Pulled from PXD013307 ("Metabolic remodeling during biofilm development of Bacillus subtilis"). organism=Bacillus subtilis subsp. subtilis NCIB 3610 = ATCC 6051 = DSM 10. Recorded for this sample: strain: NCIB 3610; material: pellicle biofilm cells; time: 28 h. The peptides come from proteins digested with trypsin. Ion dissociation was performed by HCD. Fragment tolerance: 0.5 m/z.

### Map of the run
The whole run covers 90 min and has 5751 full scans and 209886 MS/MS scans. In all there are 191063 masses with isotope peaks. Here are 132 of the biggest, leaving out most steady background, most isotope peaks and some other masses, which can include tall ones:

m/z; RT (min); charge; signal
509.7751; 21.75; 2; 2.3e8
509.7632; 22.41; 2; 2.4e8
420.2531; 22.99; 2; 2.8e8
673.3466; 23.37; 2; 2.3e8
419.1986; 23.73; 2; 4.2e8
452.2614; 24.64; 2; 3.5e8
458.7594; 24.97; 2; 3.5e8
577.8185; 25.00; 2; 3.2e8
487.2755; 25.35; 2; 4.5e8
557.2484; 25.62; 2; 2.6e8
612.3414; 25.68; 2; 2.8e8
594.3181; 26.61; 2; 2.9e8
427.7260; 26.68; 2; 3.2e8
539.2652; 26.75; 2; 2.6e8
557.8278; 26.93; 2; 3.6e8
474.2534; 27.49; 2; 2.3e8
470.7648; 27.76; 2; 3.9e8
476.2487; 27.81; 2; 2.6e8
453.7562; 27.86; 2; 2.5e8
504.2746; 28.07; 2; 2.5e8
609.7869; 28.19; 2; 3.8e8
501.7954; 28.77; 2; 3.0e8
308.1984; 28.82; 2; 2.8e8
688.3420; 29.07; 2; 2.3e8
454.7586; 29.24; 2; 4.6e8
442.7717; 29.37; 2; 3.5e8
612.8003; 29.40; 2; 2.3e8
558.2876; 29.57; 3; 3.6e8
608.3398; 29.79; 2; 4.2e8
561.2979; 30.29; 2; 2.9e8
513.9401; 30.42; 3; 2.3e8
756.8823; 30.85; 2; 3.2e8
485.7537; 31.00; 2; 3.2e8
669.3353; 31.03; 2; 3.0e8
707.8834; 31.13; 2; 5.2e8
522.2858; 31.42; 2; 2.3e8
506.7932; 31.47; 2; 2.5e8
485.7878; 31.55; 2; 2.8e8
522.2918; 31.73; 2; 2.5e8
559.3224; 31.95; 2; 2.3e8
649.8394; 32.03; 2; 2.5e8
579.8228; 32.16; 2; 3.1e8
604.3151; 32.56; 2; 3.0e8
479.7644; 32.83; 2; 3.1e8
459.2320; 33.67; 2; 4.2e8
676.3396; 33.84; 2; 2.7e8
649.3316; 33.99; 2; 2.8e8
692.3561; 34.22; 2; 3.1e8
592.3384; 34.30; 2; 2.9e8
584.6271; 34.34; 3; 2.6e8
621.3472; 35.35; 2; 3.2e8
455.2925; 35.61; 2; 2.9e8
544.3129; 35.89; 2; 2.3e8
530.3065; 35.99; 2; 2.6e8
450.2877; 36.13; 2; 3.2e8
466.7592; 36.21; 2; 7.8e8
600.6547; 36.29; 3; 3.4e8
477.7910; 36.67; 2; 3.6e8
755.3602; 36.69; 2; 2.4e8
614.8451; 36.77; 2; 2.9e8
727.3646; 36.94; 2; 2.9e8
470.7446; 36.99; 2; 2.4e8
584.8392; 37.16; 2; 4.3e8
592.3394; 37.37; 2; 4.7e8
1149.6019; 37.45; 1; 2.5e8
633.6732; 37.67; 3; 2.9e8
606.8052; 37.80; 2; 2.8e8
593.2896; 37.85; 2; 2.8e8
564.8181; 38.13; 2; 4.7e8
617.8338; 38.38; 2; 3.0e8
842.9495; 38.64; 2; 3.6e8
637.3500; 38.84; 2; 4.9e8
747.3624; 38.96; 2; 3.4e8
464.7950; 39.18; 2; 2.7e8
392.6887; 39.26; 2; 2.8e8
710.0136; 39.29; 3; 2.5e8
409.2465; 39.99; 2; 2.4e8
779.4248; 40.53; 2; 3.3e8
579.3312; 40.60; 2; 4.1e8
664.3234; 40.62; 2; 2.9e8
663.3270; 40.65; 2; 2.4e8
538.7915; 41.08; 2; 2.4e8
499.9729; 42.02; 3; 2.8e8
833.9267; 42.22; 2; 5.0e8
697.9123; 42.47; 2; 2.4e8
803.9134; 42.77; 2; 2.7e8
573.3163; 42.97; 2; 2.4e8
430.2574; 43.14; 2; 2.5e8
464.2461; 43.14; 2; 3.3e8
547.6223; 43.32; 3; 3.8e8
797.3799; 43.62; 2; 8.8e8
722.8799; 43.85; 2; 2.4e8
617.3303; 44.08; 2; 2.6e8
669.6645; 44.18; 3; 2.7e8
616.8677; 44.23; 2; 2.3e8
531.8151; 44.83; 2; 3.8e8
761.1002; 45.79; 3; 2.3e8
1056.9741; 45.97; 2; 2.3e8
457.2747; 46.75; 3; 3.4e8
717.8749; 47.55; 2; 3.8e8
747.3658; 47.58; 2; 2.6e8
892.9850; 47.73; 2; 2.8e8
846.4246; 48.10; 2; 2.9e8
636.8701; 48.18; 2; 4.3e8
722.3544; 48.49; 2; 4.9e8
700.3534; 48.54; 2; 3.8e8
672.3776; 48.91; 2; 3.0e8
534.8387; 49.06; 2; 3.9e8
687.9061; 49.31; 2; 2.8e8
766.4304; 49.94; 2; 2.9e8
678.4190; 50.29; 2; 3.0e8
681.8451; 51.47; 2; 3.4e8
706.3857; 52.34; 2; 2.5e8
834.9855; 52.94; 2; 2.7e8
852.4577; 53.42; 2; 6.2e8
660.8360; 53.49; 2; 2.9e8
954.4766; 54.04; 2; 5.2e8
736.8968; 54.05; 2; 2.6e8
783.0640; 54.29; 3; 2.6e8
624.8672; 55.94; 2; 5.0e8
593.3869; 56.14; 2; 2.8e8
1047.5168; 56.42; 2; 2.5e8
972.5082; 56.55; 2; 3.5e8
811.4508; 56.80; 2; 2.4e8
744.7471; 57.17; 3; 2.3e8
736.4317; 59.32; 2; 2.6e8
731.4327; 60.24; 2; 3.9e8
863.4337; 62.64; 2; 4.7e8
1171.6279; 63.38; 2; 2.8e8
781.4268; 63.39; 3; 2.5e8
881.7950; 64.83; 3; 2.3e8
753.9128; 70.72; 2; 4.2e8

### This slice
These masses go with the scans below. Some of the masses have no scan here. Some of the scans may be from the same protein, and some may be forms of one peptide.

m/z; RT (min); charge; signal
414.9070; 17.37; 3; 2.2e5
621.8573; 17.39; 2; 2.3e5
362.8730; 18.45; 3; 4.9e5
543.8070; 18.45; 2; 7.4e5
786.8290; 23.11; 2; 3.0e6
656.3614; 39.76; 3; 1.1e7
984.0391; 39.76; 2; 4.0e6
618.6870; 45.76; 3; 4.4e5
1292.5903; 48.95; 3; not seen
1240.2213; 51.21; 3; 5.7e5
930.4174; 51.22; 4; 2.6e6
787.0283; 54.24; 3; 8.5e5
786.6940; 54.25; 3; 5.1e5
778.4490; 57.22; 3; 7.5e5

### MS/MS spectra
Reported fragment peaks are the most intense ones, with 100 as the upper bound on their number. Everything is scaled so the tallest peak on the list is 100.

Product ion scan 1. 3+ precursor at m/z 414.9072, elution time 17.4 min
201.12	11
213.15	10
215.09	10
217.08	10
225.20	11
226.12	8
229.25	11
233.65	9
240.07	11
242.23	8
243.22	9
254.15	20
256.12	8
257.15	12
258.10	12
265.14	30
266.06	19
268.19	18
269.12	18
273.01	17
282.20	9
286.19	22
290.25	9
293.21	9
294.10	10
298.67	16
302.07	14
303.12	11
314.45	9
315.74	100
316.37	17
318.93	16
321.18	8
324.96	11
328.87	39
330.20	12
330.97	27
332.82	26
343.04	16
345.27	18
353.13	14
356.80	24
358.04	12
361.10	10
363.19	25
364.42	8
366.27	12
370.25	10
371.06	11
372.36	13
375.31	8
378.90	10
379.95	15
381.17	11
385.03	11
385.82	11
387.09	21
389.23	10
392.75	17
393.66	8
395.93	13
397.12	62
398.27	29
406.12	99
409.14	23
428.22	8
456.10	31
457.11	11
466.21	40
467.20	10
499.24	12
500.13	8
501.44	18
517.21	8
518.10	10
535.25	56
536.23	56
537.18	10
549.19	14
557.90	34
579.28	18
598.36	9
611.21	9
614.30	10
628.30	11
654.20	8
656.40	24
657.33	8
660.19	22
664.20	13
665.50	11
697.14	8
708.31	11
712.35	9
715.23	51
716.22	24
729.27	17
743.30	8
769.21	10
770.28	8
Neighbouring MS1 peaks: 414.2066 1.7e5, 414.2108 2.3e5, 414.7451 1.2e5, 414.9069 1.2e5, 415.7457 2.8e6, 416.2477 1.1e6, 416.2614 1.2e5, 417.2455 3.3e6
Match: GAIRHEIYKR (99%)
Ions assigned: 535.25 b5 or b9^2; 466.21 y3; 557.90 y8^2; 332.82 b6^2; 579.28 y4; 268.19 b5^2; 501.44 y7^2; 664.20 b6; 708.31 y5; 467.20 y3 isotope; 389.23 b7^2; 242.23 b3

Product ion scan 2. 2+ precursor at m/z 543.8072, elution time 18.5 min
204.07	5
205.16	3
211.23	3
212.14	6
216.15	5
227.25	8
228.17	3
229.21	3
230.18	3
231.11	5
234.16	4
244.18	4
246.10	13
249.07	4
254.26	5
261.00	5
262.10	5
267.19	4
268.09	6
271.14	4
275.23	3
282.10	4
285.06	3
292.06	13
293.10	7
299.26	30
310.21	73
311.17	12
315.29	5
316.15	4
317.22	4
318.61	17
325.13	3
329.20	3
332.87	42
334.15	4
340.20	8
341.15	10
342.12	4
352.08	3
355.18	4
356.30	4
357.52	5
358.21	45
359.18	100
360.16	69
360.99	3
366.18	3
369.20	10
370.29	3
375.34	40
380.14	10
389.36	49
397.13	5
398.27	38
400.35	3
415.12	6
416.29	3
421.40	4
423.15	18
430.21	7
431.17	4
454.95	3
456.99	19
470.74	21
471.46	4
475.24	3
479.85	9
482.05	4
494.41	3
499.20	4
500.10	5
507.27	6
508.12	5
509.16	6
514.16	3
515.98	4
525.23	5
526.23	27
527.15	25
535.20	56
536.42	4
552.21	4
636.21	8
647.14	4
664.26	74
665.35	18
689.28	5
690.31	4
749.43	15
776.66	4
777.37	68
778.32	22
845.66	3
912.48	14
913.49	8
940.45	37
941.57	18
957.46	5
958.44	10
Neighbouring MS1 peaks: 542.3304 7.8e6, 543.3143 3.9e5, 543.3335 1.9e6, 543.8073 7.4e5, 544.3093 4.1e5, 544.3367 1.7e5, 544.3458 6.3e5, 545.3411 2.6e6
Compared with scan 1, the neutral mass is about 156.10 Da lighter. Recurring here: scan 1's b6, b6^2 and b7^2. Shifted by that mass, divided by the ion's charge: that scan's y3 to 310.21 (y2 here), y4 to 423.15 (y3 here), y5 to 552.21 (y4 here), y8^2 to 479.85 (y7^2 here).
Match: GAIRHEIYK (99%)
Ions assigned: 664.26 b6; 310.21 y2; 777.37 b7; 389.36 b7^2; 332.87 b6^2; 398.27 b4; 940.45 b8; 778.32 b7 isotope; 470.74 b8^2 or y7-18^2; 665.35 b6 isotope; 423.15 y3; 941.57 b8 isotope; 749.43 a7; 912.48 a8; 292.06 y2-18; 958.44 y7; 380.14 b4-18; 479.85 y7^2; 689.28 y5; 552.21 y4

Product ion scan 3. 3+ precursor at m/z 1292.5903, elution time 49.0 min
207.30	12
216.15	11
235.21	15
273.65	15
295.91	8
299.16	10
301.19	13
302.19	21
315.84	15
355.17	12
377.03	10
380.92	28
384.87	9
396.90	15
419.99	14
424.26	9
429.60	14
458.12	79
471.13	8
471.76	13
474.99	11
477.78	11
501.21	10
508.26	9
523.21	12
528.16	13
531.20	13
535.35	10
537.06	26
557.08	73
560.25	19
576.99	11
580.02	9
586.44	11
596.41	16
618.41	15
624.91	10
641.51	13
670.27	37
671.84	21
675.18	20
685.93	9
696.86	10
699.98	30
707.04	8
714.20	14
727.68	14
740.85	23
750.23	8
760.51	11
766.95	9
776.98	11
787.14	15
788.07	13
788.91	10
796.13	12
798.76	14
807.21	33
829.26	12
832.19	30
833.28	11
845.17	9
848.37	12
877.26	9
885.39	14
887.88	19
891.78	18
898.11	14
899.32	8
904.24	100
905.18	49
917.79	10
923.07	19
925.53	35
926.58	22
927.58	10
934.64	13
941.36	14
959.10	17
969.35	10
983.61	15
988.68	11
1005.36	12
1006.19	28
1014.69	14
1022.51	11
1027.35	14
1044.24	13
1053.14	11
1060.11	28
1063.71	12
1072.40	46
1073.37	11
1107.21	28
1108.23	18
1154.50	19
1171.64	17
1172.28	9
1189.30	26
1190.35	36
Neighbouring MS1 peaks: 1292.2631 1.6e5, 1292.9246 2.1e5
Match: REGDNESGNLYYVNWLDWKDETGQTPHLC[Carbamidomethyl]YSK isolated at M+1 (98%)
Ions assigned: 904.24 y7; 458.12 b4; 557.08 y4; 905.18 y7 isotope; 1072.40 b10; 670.27 y5; 1190.35 y10; 925.53 y15^2; 807.21 y6; 832.19 y14^2; 959.10 b9; 396.90 y3; 1005.36 y8; 1073.37 b10 isotope; 845.17 b8; 471.13 b9-18^2

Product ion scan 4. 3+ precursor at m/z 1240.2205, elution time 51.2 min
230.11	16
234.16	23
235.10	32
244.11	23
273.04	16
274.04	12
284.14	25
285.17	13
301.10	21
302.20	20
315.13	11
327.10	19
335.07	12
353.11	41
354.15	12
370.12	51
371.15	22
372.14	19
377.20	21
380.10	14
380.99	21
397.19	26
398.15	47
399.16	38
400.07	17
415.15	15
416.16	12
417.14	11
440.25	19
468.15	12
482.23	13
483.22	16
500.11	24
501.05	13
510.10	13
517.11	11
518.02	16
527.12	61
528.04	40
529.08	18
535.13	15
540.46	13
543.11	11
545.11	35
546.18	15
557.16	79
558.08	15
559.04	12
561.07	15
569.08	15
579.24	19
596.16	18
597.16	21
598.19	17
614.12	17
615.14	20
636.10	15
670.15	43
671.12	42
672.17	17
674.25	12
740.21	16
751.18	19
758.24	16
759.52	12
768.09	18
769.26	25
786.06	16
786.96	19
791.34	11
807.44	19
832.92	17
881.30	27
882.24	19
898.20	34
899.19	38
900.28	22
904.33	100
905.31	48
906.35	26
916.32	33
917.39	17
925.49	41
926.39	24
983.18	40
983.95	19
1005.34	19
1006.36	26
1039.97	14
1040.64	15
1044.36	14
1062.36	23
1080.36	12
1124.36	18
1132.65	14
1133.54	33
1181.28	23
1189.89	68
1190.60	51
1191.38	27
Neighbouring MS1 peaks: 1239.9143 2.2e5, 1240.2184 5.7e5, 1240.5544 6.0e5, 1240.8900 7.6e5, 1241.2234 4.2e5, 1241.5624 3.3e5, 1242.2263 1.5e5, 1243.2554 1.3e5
Match: EGDNESGNLYYVNWLDWKDETGQTPHLC[Carbamidomethyl]YSK (99%)
Ions assigned: 904.33 y7; 557.16 y4; 1189.89 y19^2; 527.12 b5-18; 1190.60 y10; 905.31 y7 isotope; 670.15 y5; 925.49 y15^2; 983.18 y16^2; 545.11 b5; 1133.54 y9; 916.32 b9; 397.19 y3; 1062.36 b10-17; 234.16 y2; 615.14 b6-17; 1005.34 y8; 807.44 y6; 614.12 b6-18; 917.39 b9 isotope; 546.18 b5 isotope; 558.08 y4 isotope; 1132.65 y18^2; 380.10 y3-17; 517.11 a5

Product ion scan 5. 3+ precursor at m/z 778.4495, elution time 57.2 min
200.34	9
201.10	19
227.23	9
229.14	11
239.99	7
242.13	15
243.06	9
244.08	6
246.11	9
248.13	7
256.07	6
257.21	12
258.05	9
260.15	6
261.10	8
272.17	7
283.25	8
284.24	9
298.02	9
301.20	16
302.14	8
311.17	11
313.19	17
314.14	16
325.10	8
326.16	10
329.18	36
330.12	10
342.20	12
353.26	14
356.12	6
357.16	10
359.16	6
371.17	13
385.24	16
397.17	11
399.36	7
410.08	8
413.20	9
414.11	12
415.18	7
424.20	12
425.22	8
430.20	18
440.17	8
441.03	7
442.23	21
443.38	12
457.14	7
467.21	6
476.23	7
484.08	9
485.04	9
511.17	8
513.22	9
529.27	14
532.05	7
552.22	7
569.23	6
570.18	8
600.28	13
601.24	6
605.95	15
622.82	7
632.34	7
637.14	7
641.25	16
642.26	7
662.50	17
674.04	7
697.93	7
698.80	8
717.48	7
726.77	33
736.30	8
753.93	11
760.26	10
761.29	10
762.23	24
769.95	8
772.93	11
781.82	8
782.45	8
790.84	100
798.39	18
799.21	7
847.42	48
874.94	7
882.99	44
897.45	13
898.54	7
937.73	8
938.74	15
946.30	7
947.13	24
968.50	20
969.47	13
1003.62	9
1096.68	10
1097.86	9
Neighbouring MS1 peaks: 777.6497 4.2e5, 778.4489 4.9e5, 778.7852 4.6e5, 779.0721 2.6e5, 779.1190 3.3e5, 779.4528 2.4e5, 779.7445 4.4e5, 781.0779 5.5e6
Match: GAAEIQAIGAGALNQAVK[Butyryl]AVAIAR (80%); something else (20%)
Ions assigned: 790.84 y16^2; 847.42 y17^2; 882.99 y18^2; 329.18 b4; 726.77 y14^2; 762.23 y15^2; 968.50 y9; 798.39 y7; 430.20 y4; 662.50 y12^2; 641.25 b7; 605.95 y11^2; 529.27 y5; 969.47 y9 isotope; 600.28 y6; 897.45 y8; 342.20 y3-17; 424.20 b5-18; 311.17 b4-18; 1096.68 y10; 413.20 y4-17; 246.11 y2; 736.30 b8-18; 570.18 b6; 511.17 y5-18; 898.54 y8 isotope; 552.22 b6-18; 799.21 y7 isotope; 697.93 y13^2; 642.26 b7 isotope; 601.24 y6 isotope; 359.16 y3

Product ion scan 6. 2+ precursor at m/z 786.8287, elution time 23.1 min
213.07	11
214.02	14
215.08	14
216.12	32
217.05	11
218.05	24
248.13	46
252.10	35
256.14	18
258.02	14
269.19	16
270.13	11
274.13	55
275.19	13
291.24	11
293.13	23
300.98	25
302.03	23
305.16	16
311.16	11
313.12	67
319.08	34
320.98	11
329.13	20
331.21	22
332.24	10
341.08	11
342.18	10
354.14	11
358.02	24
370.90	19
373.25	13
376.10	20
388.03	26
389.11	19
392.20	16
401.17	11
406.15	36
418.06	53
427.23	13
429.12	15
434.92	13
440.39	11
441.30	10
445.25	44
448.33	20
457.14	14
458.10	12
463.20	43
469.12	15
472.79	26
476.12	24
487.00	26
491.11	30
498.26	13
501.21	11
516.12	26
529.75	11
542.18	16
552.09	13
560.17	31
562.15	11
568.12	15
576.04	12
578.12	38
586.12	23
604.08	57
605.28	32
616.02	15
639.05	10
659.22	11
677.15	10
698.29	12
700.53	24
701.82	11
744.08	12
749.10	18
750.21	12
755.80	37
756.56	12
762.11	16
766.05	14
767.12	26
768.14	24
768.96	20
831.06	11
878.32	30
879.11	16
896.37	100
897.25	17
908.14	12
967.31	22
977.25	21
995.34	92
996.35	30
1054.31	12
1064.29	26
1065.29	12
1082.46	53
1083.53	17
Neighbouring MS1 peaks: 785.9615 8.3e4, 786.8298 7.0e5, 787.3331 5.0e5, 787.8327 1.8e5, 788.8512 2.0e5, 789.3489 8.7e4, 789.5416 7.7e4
Match: KSSDGEYEVSC[Carbamidomethyl]GTGP (99%)
Ions assigned: 896.37 b8; 995.34 b9; 604.08 b6; 274.13 y3; 418.06 b4; 1082.46 b10; 578.12 y6; 216.12 b2; 996.35 b9 isotope; 491.11 y5; 878.32 b8-18; 1064.29 b10-18; 767.12 b7; 586.12 b6-18; 331.21 y4; 977.25 b9-18; 897.25 b8 isotope; 1083.53 b10 isotope; 457.14 b5-18; 1065.29 b10-18 isotope; 401.17 b4-17; 677.15 y7

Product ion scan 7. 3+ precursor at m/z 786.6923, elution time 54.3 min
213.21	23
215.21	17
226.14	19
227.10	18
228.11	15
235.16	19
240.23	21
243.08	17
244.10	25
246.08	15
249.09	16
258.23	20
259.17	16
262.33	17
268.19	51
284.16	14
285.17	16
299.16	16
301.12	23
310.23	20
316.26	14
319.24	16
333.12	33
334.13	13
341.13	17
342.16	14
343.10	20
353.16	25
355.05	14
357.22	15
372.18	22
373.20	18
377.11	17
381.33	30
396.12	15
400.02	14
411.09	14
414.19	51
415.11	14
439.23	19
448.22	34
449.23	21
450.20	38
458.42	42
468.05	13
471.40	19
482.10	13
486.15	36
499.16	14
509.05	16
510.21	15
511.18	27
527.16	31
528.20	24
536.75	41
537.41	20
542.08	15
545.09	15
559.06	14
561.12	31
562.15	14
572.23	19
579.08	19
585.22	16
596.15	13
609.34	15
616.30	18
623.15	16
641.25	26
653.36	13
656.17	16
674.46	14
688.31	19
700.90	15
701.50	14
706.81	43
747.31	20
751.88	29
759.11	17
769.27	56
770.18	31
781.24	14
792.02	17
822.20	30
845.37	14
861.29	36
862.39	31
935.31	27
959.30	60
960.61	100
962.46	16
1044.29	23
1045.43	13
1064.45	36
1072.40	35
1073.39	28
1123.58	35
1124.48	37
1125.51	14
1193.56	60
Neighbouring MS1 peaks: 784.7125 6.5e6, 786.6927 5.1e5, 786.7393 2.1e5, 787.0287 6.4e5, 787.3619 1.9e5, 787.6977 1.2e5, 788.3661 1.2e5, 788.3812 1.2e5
Match: REGDNESGNLYYVNWLDWK (90%)
Ions assigned: 960.61 y7; 959.30 b9; 536.75 b10^2; 861.29 y6; 1072.40 b10; 1123.58 y8; 448.22 y3; 333.12 y2; 561.12 y4; 1073.39 b10 isotope; 747.31 y5; 343.10 b3; 572.23 b5; 845.37 b8; 562.15 y4 isotope

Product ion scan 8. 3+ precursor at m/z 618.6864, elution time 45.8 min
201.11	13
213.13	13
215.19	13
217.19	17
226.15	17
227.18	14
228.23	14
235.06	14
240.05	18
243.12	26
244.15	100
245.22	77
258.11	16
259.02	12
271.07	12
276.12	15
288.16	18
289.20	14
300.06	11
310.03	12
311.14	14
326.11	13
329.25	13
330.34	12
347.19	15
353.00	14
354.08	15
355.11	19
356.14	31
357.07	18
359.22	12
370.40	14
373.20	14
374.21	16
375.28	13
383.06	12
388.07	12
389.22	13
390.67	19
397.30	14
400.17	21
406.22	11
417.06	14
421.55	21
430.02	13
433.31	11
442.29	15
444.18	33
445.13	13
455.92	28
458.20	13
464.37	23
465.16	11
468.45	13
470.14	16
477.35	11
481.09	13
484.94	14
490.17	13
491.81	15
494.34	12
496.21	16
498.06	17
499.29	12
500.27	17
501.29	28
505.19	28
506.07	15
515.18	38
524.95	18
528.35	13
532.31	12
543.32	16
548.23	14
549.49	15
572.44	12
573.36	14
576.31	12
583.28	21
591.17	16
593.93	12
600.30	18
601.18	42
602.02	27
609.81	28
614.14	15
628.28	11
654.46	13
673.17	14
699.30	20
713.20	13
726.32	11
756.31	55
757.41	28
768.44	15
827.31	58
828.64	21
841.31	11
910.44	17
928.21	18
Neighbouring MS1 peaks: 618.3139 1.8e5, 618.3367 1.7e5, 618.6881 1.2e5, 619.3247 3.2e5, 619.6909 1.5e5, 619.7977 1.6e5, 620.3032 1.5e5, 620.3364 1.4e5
Match: VSAK[Butyryl]SSPNSVAGALAGVLR (75%); something else (25%)
Ions assigned: 827.31 y9; 756.31 y8; 515.18 y5; 444.18 y4; 757.41 y8 isotope; 699.30 y7; 288.16 y2; 445.13 y4 isotope; 271.07 y2-17; 628.28 y6; 841.31 b8

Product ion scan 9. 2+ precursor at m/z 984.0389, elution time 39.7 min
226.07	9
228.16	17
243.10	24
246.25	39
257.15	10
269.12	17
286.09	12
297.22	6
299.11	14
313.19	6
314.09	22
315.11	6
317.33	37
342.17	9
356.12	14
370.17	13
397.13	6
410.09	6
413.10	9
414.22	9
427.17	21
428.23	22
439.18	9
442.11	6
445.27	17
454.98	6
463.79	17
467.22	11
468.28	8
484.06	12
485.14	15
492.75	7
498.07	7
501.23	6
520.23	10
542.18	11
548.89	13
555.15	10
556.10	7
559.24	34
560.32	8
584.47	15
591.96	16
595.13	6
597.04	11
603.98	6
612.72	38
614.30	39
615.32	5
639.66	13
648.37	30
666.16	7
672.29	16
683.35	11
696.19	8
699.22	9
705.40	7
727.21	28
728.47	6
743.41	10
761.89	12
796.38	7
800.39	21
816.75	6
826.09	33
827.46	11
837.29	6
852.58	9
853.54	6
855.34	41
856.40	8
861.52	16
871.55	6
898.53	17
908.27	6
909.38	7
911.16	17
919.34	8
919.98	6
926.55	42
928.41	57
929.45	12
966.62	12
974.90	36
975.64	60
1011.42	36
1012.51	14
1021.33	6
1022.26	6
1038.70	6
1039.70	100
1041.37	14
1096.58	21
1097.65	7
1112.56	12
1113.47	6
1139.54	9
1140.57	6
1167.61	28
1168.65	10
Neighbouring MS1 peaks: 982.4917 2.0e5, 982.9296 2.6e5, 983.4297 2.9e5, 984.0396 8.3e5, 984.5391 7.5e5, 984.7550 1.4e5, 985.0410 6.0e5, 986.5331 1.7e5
Match: ERGAAEIQAIGAGALNQAVK (99%)
Ions assigned: 1039.70 b10; 928.41 y10; 926.55 b9; 855.34 b8; 246.25 y2; 614.30 b6; 317.33 y3; 974.90 prec-18^2; 559.24 y5; 826.09 b17^2; 727.21 b7; 1167.61 b12; 428.23 y4-17; 800.39 y8; 427.17 y4-18; 1096.58 b11; 898.53 a9; 269.12 b2-17; 445.27 y4; 228.16 y2-18; 672.29 y6; 485.14 b5; 299.11 y3-18; 286.09 b2; 929.45 y10 isotope; 1112.56 y12; 467.22 b5-18; 827.46 a8; 1168.65 b12 isotope; 743.41 y7; 414.22 b4; 856.40 b8 isotope; 560.32 y5 isotope; 909.38 b9-17; 1097.65 b11 isotope; 837.29 b8-18; 1113.47 y12 isotope; 871.55 y9; 397.13 b4-17; 615.32 b6 isotope

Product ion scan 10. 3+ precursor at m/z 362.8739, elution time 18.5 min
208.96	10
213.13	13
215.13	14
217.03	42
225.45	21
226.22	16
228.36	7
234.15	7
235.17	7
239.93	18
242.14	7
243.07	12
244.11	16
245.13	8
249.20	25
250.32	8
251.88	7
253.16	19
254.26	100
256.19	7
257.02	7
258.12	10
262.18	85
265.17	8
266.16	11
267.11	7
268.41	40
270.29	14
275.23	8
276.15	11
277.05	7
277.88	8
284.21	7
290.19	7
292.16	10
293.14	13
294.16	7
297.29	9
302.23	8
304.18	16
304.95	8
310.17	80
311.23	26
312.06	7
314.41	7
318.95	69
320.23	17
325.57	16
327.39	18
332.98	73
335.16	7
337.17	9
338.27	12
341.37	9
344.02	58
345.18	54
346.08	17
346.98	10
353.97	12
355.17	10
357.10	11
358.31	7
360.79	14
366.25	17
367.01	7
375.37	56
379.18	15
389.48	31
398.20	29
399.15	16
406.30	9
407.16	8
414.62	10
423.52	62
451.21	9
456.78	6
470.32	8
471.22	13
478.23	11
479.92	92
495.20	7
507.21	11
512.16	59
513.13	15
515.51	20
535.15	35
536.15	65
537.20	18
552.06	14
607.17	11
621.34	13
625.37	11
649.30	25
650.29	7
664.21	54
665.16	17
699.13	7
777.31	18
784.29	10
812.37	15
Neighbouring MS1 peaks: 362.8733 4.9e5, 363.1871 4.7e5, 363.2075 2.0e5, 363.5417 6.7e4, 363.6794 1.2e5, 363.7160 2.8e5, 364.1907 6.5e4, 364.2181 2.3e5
The same neutral mass as scan 2, in a different charge state and at about the same time. Recurring here: scan 2's b4, b6, b6^2, b7, b7^2, y2 and y7^2.
Match: GAIRHEIYK (99%)
Ions assigned: 479.92 y7^2; 310.17 y2; 332.98 b6^2; 423.52 y6^2; 344.02 y8^3; 664.21 b6; 268.41 b5^2; 535.15 b5; 389.48 b7^2; 398.20 b4; 515.51 y8^2; 777.31 b7; 665.16 b6 isotope; 242.14 b3

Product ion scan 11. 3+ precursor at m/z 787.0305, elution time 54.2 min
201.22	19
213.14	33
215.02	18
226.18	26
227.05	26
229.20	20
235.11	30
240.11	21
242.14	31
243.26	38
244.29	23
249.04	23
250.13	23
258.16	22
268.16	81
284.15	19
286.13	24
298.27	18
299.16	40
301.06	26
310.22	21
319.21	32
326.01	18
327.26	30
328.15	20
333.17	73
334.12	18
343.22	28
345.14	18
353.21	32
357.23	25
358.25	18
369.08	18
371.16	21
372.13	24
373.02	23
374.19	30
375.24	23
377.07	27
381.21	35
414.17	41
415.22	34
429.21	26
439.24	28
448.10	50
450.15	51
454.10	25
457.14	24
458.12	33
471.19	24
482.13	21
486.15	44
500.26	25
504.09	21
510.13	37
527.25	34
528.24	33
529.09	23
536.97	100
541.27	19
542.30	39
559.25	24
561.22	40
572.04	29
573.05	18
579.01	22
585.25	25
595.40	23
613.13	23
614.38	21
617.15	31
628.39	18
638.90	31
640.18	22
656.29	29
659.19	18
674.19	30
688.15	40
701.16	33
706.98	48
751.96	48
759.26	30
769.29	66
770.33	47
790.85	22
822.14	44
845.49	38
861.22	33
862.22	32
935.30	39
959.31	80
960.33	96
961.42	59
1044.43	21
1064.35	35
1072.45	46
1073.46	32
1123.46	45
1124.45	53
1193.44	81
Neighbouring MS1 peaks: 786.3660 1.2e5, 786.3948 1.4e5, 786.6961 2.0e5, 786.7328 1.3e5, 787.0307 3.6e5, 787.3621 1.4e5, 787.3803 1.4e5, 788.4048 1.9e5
Compared with scan 7, this peptide measures about 1.01 Da heavier. Recurring here: scan 7's b3, b9, b10, b10^2, y2, y3 and y4.
Match: REGDNESGNLYYVN[Deamidated]WLDWK (50%); REGDNESGNLYYVNWLDWK isolated at M+1 (35%)
A deamidated peptide is hard to tell from a heavier isotope of the unmodified one.
Ions assigned for the leading candidate: 536.97 b10^2; 959.31 b9; 333.17 y2; 961.42 y7; 1124.45 y8; 448.10 y3; 1072.45 b10; 561.22 y4; 701.16 b6 or y10^2; 458.12 b4; 1073.46 b10 isotope; 343.22 b3; 471.19 b9-18^2; 286.13 b2; 258.16 a2

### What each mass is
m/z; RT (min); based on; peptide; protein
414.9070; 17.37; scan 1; GAIRHEIYKR; yjcN
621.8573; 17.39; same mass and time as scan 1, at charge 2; GAIRHEIYKR; yjcN
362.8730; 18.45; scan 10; GAIRHEIYK; yjcN
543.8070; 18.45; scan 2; GAIRHEIYK; yjcN
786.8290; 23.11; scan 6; KSSDGEYEVSC[Carbamidomethyl]GTGP; yjcN
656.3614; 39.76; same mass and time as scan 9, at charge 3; ERGAAEIQAIGAGALNQAVK; spoVS
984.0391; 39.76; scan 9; ERGAAEIQAIGAGALNQAVK; spoVS
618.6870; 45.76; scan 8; VSAK[Butyryl]SSPNSVAGALAGVLR (uncertain); spoVS, if the peptide is right
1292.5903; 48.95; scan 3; REGDNESGNLYYVNWLDWKDETGQTPHLC[Carbamidomethyl]YSK isolated at M+1; yjcN
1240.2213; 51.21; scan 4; EGDNESGNLYYVNWLDWKDETGQTPHLC[Carbamidomethyl]YSK; yjcN
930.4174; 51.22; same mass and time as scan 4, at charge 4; EGDNESGNLYYVNWLDWKDETGQTPHLC[Carbamidomethyl]YSK; yjcN
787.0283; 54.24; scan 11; REGDNESGNLYYVN[Deamidated]WLDWK (uncertain); yjcN
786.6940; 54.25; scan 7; REGDNESGNLYYVNWLDWK; yjcN
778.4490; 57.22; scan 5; GAAEIQAIGAGALNQAVK[Butyryl]AVAIAR (uncertain); spoVS, if the peptide is right

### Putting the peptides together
- Scans 1, 2, 3, 4, 6, 7, 10 and 11: 6 peptides of Uncharacterized protein YjcN (yjcN, O31636). These scans cover residues 37-46 and 60-106 of its 106 residues.